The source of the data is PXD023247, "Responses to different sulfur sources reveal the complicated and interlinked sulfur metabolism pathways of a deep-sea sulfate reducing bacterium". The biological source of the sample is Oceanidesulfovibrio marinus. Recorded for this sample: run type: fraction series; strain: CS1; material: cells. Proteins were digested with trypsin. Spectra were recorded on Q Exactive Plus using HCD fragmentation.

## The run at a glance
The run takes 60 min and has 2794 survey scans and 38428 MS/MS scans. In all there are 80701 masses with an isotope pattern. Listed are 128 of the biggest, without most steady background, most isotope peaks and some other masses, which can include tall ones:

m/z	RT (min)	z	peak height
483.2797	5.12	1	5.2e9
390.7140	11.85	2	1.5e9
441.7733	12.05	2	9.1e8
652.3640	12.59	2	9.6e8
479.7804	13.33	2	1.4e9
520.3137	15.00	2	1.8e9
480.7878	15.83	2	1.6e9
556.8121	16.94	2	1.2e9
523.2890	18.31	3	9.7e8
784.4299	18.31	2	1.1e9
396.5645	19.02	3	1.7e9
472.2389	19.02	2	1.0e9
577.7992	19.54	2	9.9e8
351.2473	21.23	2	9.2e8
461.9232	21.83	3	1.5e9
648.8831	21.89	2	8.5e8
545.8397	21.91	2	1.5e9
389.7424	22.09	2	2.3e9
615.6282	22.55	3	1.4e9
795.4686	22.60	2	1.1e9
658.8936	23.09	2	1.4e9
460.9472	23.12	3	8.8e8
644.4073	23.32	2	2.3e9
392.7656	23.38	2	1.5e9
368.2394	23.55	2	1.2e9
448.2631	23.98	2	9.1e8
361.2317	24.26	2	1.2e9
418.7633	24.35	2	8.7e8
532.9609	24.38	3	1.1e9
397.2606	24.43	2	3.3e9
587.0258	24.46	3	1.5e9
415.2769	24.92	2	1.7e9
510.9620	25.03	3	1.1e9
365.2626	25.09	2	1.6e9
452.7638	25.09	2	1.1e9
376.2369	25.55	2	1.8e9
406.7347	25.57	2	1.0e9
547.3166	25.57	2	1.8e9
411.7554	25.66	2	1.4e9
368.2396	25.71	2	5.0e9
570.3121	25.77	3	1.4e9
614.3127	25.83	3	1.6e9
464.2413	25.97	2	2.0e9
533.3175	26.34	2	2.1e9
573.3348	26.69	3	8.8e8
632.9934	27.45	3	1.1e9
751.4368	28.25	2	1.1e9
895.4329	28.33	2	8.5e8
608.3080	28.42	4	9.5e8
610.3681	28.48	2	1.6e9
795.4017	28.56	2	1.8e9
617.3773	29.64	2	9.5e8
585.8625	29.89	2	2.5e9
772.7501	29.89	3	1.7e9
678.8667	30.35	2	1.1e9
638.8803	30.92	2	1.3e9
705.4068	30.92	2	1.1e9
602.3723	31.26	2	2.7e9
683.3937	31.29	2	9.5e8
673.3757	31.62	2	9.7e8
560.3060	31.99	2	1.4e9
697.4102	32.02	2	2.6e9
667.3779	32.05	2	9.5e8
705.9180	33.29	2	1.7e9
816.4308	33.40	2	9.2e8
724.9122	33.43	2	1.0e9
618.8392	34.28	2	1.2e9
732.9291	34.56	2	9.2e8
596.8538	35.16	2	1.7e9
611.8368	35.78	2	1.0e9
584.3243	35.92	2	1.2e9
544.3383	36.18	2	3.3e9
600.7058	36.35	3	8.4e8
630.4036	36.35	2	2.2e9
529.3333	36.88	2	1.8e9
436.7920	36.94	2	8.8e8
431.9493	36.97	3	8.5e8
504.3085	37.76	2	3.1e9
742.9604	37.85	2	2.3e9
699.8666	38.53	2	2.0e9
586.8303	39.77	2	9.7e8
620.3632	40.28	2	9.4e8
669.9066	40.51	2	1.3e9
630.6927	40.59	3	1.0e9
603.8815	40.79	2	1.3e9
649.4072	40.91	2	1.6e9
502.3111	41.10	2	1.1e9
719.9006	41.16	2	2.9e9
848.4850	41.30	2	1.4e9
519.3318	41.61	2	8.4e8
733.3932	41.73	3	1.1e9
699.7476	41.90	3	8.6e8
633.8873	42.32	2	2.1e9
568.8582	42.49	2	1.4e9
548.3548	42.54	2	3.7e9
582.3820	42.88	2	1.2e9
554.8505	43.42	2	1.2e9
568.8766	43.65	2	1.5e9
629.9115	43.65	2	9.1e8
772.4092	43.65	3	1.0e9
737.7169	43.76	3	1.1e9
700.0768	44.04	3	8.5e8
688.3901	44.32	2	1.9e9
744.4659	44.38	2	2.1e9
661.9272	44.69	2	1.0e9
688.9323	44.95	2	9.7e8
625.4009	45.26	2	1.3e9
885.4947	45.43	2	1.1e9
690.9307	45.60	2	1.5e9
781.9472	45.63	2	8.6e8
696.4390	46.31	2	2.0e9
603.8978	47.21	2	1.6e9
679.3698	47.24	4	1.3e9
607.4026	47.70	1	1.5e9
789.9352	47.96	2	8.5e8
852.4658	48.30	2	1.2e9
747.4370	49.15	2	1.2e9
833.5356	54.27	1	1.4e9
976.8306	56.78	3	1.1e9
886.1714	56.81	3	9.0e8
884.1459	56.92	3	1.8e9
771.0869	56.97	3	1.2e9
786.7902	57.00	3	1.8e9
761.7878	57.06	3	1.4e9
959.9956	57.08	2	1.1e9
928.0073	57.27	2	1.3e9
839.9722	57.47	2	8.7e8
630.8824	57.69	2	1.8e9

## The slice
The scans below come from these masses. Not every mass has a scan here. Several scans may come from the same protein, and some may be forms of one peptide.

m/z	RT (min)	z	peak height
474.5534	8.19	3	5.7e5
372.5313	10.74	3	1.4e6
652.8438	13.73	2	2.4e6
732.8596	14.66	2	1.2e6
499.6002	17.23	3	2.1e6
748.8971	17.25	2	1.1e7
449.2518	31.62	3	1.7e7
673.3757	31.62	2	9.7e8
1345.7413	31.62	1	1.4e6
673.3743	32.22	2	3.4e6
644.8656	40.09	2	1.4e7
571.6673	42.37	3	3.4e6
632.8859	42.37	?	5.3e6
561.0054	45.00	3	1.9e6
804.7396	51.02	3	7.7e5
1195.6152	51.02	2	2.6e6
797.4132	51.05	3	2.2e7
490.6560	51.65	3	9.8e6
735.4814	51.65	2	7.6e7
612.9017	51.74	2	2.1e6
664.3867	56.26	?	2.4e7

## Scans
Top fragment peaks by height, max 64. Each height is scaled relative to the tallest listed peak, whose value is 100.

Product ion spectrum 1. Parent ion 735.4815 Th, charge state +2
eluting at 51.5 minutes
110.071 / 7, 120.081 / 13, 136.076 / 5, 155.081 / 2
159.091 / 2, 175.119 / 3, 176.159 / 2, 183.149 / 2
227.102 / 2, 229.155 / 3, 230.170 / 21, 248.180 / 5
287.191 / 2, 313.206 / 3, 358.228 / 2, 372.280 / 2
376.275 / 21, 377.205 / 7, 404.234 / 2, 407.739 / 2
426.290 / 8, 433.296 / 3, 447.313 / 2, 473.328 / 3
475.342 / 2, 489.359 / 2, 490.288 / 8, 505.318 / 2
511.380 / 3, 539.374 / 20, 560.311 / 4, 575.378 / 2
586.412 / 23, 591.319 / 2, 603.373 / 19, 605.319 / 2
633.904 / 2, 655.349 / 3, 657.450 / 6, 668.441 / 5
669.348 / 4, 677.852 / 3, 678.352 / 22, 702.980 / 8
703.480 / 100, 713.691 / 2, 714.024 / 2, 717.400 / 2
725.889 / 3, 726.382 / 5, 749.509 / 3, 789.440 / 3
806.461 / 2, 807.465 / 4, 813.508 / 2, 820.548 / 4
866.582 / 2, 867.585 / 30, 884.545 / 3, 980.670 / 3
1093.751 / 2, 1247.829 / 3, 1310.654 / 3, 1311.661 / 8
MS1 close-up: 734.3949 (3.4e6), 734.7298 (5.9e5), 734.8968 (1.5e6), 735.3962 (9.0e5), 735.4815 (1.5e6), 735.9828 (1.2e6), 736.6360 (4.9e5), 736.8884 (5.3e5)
Match: [TMT6plex]-M[Oxidation]LLPLAPIK[TMT6plex]
Confidence: 99%
Protein: Alcohol dehydrogenase (DQK91_04400, A0A6P1ZLB7)
Peak assignments: y(1) (376.275), y(2) (489.359), y(3) (586.412), y(4) (657.450), y(6) (867.585), y(7) (980.670), y(8) (1093.751), b(1) (377.205), b(2) (490.288), b(3) (603.373), b(5) (813.508), b(6) (884.545), b(2)-CH4SO (426.290), b(3)-CH4SO (539.374), b(5)-CH4SO (749.509), b(6)-CH4SO (820.548), a(3) (575.378), parent-CH4SO++ (703.480), cleaved tag (230.170)

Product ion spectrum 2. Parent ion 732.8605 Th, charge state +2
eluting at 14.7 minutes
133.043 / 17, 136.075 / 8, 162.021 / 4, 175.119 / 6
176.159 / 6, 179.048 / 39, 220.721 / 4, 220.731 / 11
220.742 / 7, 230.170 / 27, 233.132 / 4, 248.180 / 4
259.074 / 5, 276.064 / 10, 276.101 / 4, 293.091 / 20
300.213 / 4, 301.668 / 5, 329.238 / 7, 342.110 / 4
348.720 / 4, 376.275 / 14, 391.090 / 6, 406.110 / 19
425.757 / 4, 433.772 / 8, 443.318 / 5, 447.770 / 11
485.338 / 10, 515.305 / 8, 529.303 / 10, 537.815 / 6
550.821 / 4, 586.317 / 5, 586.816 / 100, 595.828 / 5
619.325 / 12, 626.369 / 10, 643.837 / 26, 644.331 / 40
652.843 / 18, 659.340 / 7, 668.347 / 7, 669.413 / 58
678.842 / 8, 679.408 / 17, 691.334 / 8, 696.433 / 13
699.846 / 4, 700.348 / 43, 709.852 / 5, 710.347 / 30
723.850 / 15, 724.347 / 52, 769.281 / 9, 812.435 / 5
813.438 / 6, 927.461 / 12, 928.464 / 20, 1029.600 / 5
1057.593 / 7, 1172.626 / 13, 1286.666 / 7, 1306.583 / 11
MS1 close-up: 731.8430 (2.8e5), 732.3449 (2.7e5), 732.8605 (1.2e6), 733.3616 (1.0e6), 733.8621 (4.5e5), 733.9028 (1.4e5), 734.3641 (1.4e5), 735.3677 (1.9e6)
Match: [TMT6plex]-VRPNPTYDNC[Carbamidomethyl]
Confidence: 99%
Protein: Alcohol dehydrogenase (DQK91_04400, A0A6P1ZLB7)
Peak assignments: y(1) (179.048), y(2) (293.091), y(6) (769.281), b(1) (329.238), b(2) (485.338), b(4) (696.433), b(6)++ (447.770), b(7) (1057.593), b(7)++ (529.303), b(8) (1172.626), b(8)++ (586.816), b(9) (1286.666), b(9)++ (643.837), y(2)-NH3 (276.064), y(3)-NH3 (391.090), b(4)-NH3 (679.408), a(7) (1029.600), parent-H2O++ (723.850), parent-NH3++ (724.347), imm C(cam) (133.043), imm Y (136.075), cleaved tag (230.170)

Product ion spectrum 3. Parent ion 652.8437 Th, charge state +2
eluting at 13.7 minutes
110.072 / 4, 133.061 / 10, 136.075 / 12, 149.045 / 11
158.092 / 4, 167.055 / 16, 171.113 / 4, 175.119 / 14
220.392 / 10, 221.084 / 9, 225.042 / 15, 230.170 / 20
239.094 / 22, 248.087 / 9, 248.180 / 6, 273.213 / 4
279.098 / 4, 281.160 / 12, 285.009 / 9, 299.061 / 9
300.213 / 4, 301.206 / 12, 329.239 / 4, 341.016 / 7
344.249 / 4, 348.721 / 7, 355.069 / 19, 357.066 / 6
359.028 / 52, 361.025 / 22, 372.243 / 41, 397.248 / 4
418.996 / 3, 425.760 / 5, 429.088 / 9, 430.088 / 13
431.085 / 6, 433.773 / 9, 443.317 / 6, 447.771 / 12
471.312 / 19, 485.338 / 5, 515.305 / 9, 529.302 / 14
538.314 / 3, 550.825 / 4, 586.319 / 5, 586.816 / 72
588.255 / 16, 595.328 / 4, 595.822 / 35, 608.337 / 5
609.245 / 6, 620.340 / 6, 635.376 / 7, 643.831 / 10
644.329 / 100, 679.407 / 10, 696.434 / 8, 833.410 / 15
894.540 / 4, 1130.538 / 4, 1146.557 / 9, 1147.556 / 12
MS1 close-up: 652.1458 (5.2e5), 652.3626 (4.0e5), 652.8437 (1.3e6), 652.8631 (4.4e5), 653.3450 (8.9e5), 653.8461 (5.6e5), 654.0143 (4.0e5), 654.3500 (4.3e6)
Relative to scan 2, this peptide measures about 160.03 Da lighter. The peaks in common include scan 2's b(1), b(2), b(4), b(6)++, b(7)++ and b(8)++. Shifted by that mass: scan 2's y(2) to 133.061 (y(1) here), y(6) to 609.245 (y(5) here).
Match: [TMT6plex]-VRPNPTYDN
Confidence: 99%
Protein: Alcohol dehydrogenase (DQK91_04400, A0A6P1ZLB7)
Peak assignments: y(1) (133.061), y(2) (248.087), y(5) (609.245), b(1) (329.239), b(2) (485.338), b(4) (696.434), b(4)++ (348.721), b(5)++ (397.248), b(6) (894.540), b(6)++ (447.771), b(7)++ (529.302), b(8)++ (586.816), b(4)-NH3 (679.407), parent-H2O++ (643.831), parent-NH3++ (644.329), imm Y (136.075), cleaved tag (230.170)

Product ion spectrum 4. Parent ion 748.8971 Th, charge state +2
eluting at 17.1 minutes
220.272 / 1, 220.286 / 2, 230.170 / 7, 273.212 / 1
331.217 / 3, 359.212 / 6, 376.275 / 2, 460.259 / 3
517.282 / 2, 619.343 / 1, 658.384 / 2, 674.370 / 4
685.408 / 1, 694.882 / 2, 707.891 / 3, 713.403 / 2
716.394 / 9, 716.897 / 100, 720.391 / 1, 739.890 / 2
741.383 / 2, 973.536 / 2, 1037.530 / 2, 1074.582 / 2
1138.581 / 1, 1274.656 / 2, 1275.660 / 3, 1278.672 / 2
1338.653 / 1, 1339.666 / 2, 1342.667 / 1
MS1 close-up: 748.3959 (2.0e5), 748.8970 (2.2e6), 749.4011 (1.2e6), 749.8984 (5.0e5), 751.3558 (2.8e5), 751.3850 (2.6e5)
Match: [TMT6plex]-ETGPVTC[Carbamidomethyl]M[Oxidation]K[TMT6plex]
Confidence: 90%
Protein: Cytochrome C (DQK91_11625, A0A6P1ZF51)
Peak assignments: y(1) (376.275), y(7) (1037.530), y(8) (1138.581), b(1) (359.212), b(2) (460.259), b(3) (517.282), b(5) (713.403), y(3)-CH4SO (619.343), y(4)-CH4SO (720.391), y(7)-CH4SO (973.536), y(8)-CH4SO (1074.582), a(1) (331.217), a(5) (685.408), parent-CH4SO++ (716.897), parent-H2O++ (739.890), cleaved tag (230.170)

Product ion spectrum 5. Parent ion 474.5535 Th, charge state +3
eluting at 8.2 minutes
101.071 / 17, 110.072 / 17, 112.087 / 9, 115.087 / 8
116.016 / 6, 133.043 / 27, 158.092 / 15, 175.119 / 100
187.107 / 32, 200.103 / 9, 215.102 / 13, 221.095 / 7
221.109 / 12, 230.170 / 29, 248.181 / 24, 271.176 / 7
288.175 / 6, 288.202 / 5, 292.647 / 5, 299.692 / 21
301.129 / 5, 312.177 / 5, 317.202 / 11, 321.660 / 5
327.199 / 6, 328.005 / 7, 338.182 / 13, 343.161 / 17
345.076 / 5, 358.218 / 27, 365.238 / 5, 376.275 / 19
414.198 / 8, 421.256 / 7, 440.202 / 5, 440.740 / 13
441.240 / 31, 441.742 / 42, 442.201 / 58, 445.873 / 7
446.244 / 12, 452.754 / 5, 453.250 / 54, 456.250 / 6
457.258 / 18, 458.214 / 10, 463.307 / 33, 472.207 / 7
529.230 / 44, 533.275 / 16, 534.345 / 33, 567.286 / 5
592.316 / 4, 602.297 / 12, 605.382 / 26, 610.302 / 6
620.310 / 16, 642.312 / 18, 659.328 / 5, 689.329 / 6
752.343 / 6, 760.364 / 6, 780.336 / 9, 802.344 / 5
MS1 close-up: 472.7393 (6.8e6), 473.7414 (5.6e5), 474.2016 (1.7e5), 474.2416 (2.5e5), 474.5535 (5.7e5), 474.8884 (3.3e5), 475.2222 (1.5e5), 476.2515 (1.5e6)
Match: [TMT6plex]-TDSSC[Carbamidomethyl]LGC[Carbamidomethyl]HR
Confidence: 99%
Protein: Cytochrome C (DQK91_11625, A0A6P1ZF51)
Peak assignments: y(1) (175.119), y(2) (312.177), y(3) (472.207), y(4) (529.230), y(5) (642.312), y(5)++ (321.660), y(6) (802.344), b(2) (446.244), b(3) (533.275), b(4) (620.310), b(5) (780.336), y(1)-NH3 (158.092), b(4)-H2O (602.297), a(4) (592.316), a(5) (752.343), imm H (110.072), imm R-NH3 (112.087), imm C(cam) (133.043), cleaved tag (230.170)

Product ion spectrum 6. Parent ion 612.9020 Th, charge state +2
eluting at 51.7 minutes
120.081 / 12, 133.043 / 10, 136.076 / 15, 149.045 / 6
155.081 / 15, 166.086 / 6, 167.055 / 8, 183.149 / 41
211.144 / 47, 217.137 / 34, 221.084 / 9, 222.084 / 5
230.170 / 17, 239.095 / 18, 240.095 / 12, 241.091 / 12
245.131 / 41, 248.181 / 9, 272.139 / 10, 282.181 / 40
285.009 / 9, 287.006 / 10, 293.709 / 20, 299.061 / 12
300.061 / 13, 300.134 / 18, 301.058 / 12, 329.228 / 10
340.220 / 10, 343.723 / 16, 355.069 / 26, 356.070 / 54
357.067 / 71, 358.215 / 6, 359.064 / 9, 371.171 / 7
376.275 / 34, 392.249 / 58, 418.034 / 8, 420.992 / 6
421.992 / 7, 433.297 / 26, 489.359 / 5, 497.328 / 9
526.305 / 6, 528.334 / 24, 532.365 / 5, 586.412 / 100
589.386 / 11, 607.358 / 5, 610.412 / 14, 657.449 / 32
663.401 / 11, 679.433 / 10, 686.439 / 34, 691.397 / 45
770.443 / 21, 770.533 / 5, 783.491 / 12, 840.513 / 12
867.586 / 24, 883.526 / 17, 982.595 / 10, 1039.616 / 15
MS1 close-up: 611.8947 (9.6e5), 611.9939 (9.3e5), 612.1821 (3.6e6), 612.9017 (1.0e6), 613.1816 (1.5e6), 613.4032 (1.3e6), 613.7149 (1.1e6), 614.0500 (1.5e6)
Against scan 1, this peptide measures about 245.16 Da lighter. The peaks in common include that scan's y(1), y(2), y(3), y(4) and y(6). Shifted by that mass: scan 1's b(2) to 245.131, b(3) to 358.215.
Match: MLLPLAPIK[TMT6plex]
Confidence: 99%
Protein: Alcohol dehydrogenase (DQK91_04400, A0A6P1ZLB7)
Peak assignments: y(1) (376.275), y(2) (489.359), y(3) (586.412), y(4) (657.449), y(4)++ (329.228), y(5) (770.533), y(6) (867.586), b(2) (245.131), b(3) (358.215), a(2) (217.137), int PLA (282.181), cleaved tag (230.170)

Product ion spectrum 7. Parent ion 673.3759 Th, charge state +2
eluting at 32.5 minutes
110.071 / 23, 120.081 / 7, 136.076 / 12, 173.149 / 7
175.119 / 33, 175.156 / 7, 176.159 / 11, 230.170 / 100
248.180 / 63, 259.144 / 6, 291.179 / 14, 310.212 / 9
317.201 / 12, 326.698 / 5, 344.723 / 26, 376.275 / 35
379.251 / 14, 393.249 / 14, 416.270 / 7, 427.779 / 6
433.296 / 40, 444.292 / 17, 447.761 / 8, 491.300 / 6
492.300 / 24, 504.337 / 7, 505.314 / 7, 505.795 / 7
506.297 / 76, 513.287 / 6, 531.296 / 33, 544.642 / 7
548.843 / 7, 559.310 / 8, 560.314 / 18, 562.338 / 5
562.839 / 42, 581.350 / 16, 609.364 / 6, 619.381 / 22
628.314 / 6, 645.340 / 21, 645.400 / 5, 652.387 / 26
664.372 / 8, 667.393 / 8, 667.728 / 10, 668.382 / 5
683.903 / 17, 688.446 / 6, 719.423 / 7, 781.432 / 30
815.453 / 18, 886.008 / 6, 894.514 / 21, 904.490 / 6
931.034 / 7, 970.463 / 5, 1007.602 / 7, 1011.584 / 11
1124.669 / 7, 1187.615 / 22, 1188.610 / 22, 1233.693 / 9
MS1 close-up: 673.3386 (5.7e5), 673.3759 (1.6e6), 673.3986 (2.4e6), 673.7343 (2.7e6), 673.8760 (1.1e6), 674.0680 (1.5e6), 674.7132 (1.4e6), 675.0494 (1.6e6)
Match: [TMT6plex]-SVDFYEK[TMT6plex]
Confidence: 90%
Protein: Alcohol dehydrogenase (DQK91_04400, A0A6P1ZLB7)
Peak assignments: y(1) (376.275), y(2) (505.314), y(3) (668.382), y(4) (815.453), b(1) (317.201), b(2) (416.270), b(3) (531.296), b(6) (970.463), b(3)-H2O (513.287), parent-H2O++ (664.372), imm F (120.081), imm Y (136.076), cleaved tag (230.170)

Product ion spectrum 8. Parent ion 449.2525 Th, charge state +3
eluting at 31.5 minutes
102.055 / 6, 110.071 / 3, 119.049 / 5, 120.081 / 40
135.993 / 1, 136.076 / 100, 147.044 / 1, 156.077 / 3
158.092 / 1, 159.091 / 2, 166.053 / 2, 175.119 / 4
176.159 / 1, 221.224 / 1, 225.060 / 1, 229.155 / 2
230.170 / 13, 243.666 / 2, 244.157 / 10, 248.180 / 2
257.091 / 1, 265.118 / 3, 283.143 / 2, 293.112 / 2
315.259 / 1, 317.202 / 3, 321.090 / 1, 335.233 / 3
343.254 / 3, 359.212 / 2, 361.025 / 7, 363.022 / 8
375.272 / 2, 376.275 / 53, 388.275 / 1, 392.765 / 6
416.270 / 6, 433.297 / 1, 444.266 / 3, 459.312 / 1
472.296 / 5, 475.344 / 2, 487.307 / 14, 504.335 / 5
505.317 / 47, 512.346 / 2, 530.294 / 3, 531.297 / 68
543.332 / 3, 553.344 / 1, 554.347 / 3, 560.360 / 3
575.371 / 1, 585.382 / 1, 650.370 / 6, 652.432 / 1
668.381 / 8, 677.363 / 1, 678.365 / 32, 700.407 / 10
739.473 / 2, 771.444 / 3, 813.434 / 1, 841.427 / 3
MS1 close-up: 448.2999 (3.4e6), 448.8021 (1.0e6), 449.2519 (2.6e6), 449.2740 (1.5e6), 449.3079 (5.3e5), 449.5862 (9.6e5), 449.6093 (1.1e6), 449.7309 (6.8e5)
Same neutral mass as scan 7, in a different charge state. Shared peaks include that scan's b(1), b(2), b(3), y(1), y(2) and y(3).
Match: [TMT6plex]-SVDFYEK[TMT6plex]
Confidence: 98%
Protein: Alcohol dehydrogenase (DQK91_04400, A0A6P1ZLB7)
Peak assignments: y(1) (376.275), y(2) (505.317), y(3) (668.381), b(1) (317.202), b(2) (416.270), b(3) (531.297), b(4) (678.365), b(5) (841.427), y(2)-H2O (487.307), y(2)-H2O++ (244.157), y(3)-H2O (650.370), a(2) (388.275), a(5) (813.434), int YE-CO (265.118), int YE (293.112), imm E (102.055), imm F (120.081), imm Y (136.076), cleaved tag (230.170)

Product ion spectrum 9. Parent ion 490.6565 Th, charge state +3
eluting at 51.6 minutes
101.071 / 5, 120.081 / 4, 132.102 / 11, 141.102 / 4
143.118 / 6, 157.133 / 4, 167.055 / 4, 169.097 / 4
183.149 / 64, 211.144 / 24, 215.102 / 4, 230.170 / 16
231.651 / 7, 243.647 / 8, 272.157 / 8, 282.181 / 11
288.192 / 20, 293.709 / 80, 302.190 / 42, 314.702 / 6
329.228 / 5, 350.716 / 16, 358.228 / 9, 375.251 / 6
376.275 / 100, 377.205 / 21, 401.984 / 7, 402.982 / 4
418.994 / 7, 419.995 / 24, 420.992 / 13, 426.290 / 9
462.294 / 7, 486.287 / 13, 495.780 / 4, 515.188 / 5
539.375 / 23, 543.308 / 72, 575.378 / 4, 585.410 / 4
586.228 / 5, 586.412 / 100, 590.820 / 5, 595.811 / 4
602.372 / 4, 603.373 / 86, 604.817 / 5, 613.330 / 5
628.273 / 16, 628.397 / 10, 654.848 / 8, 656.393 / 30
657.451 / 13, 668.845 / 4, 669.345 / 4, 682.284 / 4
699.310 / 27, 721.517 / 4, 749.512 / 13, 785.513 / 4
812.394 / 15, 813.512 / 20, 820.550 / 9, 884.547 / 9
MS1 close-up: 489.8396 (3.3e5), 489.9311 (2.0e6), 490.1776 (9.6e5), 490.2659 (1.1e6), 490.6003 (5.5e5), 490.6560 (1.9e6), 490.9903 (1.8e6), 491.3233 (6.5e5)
The same neutral mass as scan 1, in a different charge state and at about the same time. Recurring here: that scan's b(1), b(3), b(5), b(6), y(1), y(3) and y(4).
Match: [TMT6plex]-M[Oxidation]LLPLAPIK[TMT6plex]
Confidence: 99%
Protein: Alcohol dehydrogenase (DQK91_04400, A0A6P1ZLB7)
Peak assignments: y(1) (376.275), y(3) (586.412), y(3)++ (293.709), y(4) (657.451), y(4)++ (329.228), b(1) (377.205), b(3) (603.373), b(5) (813.512), b(6) (884.547), b(2)-CH4SO (426.290), b(3)-CH4SO (539.375), b(5)-CH4SO (749.512), b(6)-CH4SO (820.550), a(2) (462.294), a(3) (575.378), a(5) (785.513), int AP-CO (141.102), int AP (169.097), int LP-CO (183.149), int LP (211.144), int PLA (282.181), cleaved tag (230.170)

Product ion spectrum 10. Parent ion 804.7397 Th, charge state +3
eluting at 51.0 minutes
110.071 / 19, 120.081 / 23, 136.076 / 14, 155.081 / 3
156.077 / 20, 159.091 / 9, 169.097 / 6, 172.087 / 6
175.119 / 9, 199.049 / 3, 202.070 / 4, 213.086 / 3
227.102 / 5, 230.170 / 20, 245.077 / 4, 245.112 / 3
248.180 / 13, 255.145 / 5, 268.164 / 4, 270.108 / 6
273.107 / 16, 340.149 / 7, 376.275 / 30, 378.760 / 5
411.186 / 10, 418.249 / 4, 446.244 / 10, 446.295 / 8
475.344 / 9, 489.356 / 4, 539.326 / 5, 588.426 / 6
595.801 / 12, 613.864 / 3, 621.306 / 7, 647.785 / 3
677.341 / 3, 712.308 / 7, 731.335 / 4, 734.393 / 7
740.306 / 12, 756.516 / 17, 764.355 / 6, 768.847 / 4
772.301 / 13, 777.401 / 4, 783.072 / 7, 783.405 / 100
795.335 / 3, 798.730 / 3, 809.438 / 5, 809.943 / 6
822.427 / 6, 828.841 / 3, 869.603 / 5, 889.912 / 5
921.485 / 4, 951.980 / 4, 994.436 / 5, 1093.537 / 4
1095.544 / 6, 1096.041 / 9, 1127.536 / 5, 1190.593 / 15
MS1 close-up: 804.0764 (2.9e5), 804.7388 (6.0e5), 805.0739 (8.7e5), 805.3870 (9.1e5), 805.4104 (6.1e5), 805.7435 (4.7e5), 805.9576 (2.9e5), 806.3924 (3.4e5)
Match: [TMT6plex]-TDM[Oxidation]SDYFTEADIPALVK[TMT6plex] with a sodium ion in place of a proton (+21.982 Da); the site is not settled
Confidence: 90%
Protein: Alcohol dehydrogenase (DQK91_04400, A0A6P1ZLB7)
Peak assignments: y(1) (376.275), y(2) (475.344), y(3) (588.426), y(5) (756.516), y(5)++ (378.760), y(6) (869.603), y(8)++ (539.326), y(12)++ (809.438), b(2) (446.244), b(5) (795.335), b(5)-CH4SO (731.335), a(2) (418.249), parent-CH4SO+++ (783.405), parent-H2O+++ (798.730), imm F (120.081), imm Y (136.076), cleaved tag (230.170), y(12)++ M+1 (809.943)

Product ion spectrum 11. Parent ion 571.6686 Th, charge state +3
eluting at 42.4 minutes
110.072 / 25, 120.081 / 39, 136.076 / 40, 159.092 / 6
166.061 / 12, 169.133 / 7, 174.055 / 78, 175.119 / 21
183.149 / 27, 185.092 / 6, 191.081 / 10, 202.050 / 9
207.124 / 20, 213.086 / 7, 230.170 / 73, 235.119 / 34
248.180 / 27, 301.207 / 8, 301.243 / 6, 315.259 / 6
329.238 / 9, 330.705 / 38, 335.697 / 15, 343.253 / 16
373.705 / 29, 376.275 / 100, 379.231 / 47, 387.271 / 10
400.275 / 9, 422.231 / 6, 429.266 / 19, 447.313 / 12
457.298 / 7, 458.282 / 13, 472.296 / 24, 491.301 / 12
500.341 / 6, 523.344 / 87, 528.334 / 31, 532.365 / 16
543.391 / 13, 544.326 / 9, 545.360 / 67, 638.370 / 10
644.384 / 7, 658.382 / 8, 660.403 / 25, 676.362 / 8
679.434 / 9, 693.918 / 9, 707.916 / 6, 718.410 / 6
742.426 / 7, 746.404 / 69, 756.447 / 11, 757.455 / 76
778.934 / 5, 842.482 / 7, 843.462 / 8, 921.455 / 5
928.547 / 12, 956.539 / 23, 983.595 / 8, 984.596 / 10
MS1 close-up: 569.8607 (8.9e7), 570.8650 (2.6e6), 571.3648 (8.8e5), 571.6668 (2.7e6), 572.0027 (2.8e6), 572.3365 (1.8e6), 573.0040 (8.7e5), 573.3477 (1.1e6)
Match: [TMT6plex]-AQVW[Dioxidation]PLPHFK[TMT6plex]
Confidence: 90%
Protein: Isomerase (E8L03_14880, A0ABX6NIW5)
Peak assignments: y(1) (376.275), y(2) (523.344), y(3) (660.403), y(3)++ (330.705), y(4) (757.455), y(4)++ (379.231), b(1) (301.207), b(2) (429.266), b(3) (528.334), b(4) (746.404), b(5) (843.462), b(6) (956.539), a(3) (500.341), a(4) (718.410), a(6) (928.547), int PH-CO (207.124), int PH (235.119), imm H (110.072), imm F (120.081), imm W (159.092), cleaved tag (230.170)

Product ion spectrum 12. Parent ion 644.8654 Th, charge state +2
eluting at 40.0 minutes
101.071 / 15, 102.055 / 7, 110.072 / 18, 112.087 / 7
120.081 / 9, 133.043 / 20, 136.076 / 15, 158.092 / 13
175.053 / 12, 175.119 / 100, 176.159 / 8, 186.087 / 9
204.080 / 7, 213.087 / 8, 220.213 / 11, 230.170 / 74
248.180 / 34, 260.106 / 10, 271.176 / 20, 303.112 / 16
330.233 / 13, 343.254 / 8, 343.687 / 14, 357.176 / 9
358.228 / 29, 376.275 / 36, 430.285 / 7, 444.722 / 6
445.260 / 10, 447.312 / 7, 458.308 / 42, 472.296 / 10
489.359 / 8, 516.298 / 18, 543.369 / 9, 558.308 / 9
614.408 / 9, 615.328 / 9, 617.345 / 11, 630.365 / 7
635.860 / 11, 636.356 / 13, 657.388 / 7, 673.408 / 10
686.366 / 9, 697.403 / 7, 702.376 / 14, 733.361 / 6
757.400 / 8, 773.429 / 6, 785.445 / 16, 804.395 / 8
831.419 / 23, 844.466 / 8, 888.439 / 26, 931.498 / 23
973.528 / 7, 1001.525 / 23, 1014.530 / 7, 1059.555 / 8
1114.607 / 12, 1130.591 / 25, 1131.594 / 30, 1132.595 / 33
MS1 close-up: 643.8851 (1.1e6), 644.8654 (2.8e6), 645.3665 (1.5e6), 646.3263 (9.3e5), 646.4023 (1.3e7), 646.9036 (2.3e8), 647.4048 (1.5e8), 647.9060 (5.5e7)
Match: [TMT6plex]-QNFPDVALR
Confidence: 85%
Other contenders: other - 15%
Protein: Phenylacetate--CoA ligase family protein (E8L03_13055, A0ABX6NGW4)
Peak assignments: y(1) (175.119), y(4) (458.308), y(8) (931.498), b(1) (358.228), b(5) (831.419), b(7) (1001.525), b(8) (1114.607), y(1)-NH3 (158.092), y(2)-NH3 (271.176), a(1) (330.233), a(7) (973.528), parent-H2O++ (635.860), parent-NH3++ (636.356), imm Q (101.071), imm R-NH3 (112.087), imm F (120.081), cleaved tag (230.170)

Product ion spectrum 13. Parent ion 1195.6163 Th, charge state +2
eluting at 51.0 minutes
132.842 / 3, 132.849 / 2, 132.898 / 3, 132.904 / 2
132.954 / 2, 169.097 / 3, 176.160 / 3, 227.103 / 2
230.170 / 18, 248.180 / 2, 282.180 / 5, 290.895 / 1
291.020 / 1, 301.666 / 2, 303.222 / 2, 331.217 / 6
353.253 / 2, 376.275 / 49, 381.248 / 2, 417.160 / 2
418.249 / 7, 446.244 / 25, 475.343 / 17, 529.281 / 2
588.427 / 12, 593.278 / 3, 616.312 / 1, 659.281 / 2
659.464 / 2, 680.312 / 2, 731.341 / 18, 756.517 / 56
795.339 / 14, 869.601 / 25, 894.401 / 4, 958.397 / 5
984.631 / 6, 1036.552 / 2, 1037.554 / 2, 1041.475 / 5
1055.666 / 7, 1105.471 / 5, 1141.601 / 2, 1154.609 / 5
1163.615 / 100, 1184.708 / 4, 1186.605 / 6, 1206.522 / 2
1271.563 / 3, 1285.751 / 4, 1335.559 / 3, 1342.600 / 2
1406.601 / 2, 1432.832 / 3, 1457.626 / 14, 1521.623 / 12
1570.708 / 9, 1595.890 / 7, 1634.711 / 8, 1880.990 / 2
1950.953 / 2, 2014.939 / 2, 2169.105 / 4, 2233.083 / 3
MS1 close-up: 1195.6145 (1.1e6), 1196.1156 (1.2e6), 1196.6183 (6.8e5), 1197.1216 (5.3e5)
Compared with scan 10, the neutral mass is about 21.98 Da lighter. Shared peaks include that scan's b(2), b(5), y(1), y(2), y(3), y(5) and y(6).
Match: [TMT6plex]-TDM[Oxidation]SDYFTEADIPALVK[TMT6plex]
Confidence: 99%
Protein: Alcohol dehydrogenase (DQK91_04400, A0A6P1ZLB7)
Peak assignments: y(1) (376.275), y(2) (475.343), y(3) (588.427), y(4) (659.464), y(5) (756.517), y(6) (869.601), y(7) (984.631), y(8) (1055.666), y(9) (1184.708), y(10) (1285.751), y(11) (1432.832), y(12) (1595.890), b(1) (331.217), b(2) (446.244), b(3) (593.278), b(4) (680.312), b(5) (795.339), b(6) (958.397), b(7) (1105.471), b(8) (1206.522), b(9) (1335.559), b(10) (1406.601), b(11) (1521.623), b(12) (1634.711), b(16) (2014.939), y(15)-CH4SO (1880.990), b(3)-CH4SO (529.281), b(4)-CH4SO (616.312), b(5)-CH4SO (731.341), b(6)-CH4SO (894.401), b(7)-CH4SO (1041.475), b(9)-CH4SO (1271.563), b(10)-CH4SO (1342.600), b(11)-CH4SO (1457.626), b(12)-CH4SO (1570.708), b(16)-CH4SO (1950.953), a(1) (303.222), a(2) (418.249), parent-CH4SO++ (1163.615), parent-H2O++ (1186.605), int PA (169.097), int IPA (282.180), int PALV (381.248), int TEAD (417.160), cleaved tag (230.170)

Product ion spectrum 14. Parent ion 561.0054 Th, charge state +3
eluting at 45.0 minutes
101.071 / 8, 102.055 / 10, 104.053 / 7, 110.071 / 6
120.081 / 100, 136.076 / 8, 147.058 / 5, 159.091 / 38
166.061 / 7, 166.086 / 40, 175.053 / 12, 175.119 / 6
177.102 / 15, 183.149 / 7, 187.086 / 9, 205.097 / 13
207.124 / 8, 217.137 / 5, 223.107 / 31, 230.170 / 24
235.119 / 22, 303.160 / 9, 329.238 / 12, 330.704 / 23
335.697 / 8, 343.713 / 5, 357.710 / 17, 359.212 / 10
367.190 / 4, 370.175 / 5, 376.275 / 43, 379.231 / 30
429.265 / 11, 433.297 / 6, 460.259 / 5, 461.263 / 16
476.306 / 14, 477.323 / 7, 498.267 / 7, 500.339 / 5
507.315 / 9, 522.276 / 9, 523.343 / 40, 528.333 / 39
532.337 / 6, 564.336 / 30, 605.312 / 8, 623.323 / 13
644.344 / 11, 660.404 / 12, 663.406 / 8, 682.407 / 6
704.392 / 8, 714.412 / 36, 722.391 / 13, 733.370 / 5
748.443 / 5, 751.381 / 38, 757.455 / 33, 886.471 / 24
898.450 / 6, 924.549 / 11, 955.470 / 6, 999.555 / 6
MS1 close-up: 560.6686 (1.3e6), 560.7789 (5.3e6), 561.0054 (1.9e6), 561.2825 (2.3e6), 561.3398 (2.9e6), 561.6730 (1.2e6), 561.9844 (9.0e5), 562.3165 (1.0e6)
Relative to scan 11, the neutral mass is about 31.99 Da lighter. The peaks in common include that scan's b(2), b(3), y(1), y(2), y(3), y(3)++, y(4) and y(4)++. Shifted by that mass: scan 11's b(4) to 714.412, b(6) to 924.549.
Match: [TMT6plex]-AQVWPLPHFK[TMT6plex]
Confidence: 99%
Protein: Isomerase (E8L03_14880, A0ABX6NIW5)
Peak assignments: y(1) (376.275), y(2) (523.343), y(3) (660.404), y(3)++ (330.704), y(4) (757.455), y(4)++ (379.231), b(2) (429.265), b(3) (528.333), b(4) (714.412), b(6) (924.549), a(3) (500.339), int PH-CO (207.124), int PH (235.119), imm Q (101.071), imm H (110.071), imm F (120.081), imm W (159.091), cleaved tag (230.170)
Another precursor seems to contribute: [TMT6plex]-EYTQFGF, charge 2, m/z 560.78; its peaks: y(1) (166.086), y(2) (223.107), y(3) (370.175), b(2) (522.276), b(3) (623.323), b(4) (751.381), b(5) (898.450), b(6) (955.470)

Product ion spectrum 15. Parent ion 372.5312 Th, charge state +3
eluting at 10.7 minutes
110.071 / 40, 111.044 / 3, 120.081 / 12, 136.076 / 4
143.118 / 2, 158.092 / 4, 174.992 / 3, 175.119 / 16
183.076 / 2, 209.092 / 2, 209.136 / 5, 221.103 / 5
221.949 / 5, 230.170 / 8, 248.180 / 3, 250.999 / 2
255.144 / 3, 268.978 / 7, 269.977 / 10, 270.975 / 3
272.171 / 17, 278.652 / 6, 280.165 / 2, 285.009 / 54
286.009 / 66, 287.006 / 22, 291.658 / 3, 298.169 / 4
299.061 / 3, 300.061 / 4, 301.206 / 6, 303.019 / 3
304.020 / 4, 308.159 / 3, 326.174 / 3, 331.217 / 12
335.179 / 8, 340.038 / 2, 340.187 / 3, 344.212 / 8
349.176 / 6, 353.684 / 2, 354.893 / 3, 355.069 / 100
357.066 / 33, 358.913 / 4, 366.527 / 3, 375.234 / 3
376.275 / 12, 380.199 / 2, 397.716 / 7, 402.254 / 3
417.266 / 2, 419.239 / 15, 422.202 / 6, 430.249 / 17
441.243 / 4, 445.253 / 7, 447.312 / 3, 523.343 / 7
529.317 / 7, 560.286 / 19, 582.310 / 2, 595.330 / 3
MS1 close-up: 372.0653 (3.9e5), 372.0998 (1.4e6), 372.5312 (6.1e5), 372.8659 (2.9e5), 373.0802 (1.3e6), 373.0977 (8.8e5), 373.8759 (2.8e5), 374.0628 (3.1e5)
Match: [TMT6plex]-TNDHFPR
Confidence: 99%
Protein: Isomerase (E8L03_14880, A0ABX6NIW5)
Peak assignments: y(1) (175.119), y(2) (272.171), y(3) (419.239), y(4)++ (278.652), b(1) (331.217), b(3) (560.286), b(4)++ (349.176), y(1)-NH3 (158.092), y(2)-NH3 (255.144), a(2) (417.266), parent-H2O+++ (366.527), imm H (110.071), imm F (120.081), cleaved tag (230.170)

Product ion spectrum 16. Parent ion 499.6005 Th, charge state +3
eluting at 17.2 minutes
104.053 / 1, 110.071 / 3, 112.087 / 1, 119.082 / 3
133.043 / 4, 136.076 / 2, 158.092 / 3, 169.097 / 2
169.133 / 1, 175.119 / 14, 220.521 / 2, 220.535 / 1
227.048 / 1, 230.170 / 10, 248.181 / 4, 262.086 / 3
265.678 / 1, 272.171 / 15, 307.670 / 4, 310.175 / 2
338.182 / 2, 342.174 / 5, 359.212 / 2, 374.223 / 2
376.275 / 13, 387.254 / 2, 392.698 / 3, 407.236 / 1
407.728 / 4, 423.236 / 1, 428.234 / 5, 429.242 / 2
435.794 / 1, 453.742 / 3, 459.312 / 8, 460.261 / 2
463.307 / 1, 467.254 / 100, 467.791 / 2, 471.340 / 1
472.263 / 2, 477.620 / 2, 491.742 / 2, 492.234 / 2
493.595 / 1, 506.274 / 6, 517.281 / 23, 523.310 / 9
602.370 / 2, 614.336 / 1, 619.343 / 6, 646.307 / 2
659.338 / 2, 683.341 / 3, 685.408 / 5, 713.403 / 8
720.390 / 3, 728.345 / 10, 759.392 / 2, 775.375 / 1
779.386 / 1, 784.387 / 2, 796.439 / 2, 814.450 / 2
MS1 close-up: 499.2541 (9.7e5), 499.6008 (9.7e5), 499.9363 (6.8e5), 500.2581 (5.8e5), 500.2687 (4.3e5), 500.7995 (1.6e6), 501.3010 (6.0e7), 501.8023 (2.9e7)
Same neutral mass as scan 4, in a different charge state and at about the same time. Shared peaks include scan 4's b(1), b(2), b(3), b(5) and y(1).
Match: [TMT6plex]-ETGPVTC[Carbamidomethyl]M[Oxidation]K[TMT6plex]
Confidence: 99%
Protein: Cytochrome C (DQK91_11625, A0A6P1ZF51)
Peak assignments: y(1) (376.275), y(2) (523.310), y(3) (683.341), y(3)++ (342.174), y(4) (784.387), y(4)++ (392.698), b(1) (359.212), b(2) (460.261), b(3) (517.281), b(4) (614.336), b(5) (713.403), b(6) (814.450), y(2)-CH4SO (459.312), y(3)-CH4SO (619.343), y(3)-CH4SO++ (310.175), y(4)-CH4SO (720.390), b(6)-H2O (796.439), a(5) (685.408), parent-H2O+++ (493.595), imm M (104.053), imm C(cam) (133.043), cleaved tag (230.170)

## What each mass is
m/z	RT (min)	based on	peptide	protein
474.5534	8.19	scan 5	[TMT6plex]-TDSSC[Carbamidomethyl]LGC[Carbamidomethyl]HR	Cytochrome C (A0A6P1ZF51)
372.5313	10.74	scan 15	[TMT6plex]-TNDHFPR	Isomerase (A0ABX6NIW5)
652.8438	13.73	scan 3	[TMT6plex]-VRPNPTYDN	Alcohol dehydrogenase (A0A6P1ZLB7)
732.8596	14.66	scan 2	[TMT6plex]-VRPNPTYDNC[Carbamidomethyl]	Alcohol dehydrogenase (A0A6P1ZLB7)
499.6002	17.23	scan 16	[TMT6plex]-ETGPVTC[Carbamidomethyl]M[Oxidation]K[TMT6plex]	Cytochrome C (A0A6P1ZF51)
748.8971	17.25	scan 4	[TMT6plex]-ETGPVTC[Carbamidomethyl]M[Oxidation]K[TMT6plex]	Cytochrome C (A0A6P1ZF51)
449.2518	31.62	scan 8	[TMT6plex]-SVDFYEK[TMT6plex]	Alcohol dehydrogenase (A0A6P1ZLB7)
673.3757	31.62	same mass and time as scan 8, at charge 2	[TMT6plex]-SVDFYEK[TMT6plex]	Alcohol dehydrogenase (A0A6P1ZLB7)
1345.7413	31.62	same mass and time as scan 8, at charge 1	[TMT6plex]-SVDFYEK[TMT6plex]	Alcohol dehydrogenase (A0A6P1ZLB7)
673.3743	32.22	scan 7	[TMT6plex]-SVDFYEK[TMT6plex]	Alcohol dehydrogenase (A0A6P1ZLB7)
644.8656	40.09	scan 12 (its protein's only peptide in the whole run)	[TMT6plex]-QNFPDVALR	Phenylacetate--CoA ligase family protein (A0ABX6NGW4) (rests on one peptide)
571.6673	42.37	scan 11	[TMT6plex]-AQVW[Dioxidation]PLPHFK[TMT6plex]	Isomerase (A0ABX6NIW5)
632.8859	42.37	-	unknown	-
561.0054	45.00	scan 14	[TMT6plex]-AQVWPLPHFK[TMT6plex]	Isomerase (A0ABX6NIW5)
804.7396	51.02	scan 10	[TMT6plex]-TDM[Oxidation]SDYFTEADIPALVK[TMT6plex] + a sodium ion in place of a proton (+21.982 Da) (site open)	Alcohol dehydrogenase (A0A6P1ZLB7)
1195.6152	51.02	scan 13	[TMT6plex]-TDM[Oxidation]SDYFTEADIPALVK[TMT6plex]	Alcohol dehydrogenase (A0A6P1ZLB7)
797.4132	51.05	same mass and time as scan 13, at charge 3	[TMT6plex]-TDM[Oxidation]SDYFTEADIPALVK[TMT6plex]	Alcohol dehydrogenase (A0A6P1ZLB7)
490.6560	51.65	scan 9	[TMT6plex]-M[Oxidation]LLPLAPIK[TMT6plex]	Alcohol dehydrogenase (A0A6P1ZLB7)
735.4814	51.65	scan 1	[TMT6plex]-M[Oxidation]LLPLAPIK[TMT6plex]	Alcohol dehydrogenase (A0A6P1ZLB7)
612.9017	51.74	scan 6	MLLPLAPIK[TMT6plex]	Alcohol dehydrogenase (A0A6P1ZLB7)
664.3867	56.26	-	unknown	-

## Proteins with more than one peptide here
- Scans 1, 2, 3, 6, 7, 8, 9, 10 and 13: 5 peptides of Alcohol dehydrogenase (DQK91_04400, A0A6P1ZLB7). These scans cover residues 83-92, 133-139, 352-368 and 378-386 of its 400 residues.
- Scans 4, 5 and 16: 2 peptides of Cytochrome C (DQK91_11625, A0A6P1ZF51). These scans cover residues 101-110 and 118-126 of its 132 residues.
- Scans 11, 14 and 15: 2 peptides of Isomerase (E8L03_14880, A0ABX6NIW5). These scans cover residues 85-91 and 187-196 of its 318 residues.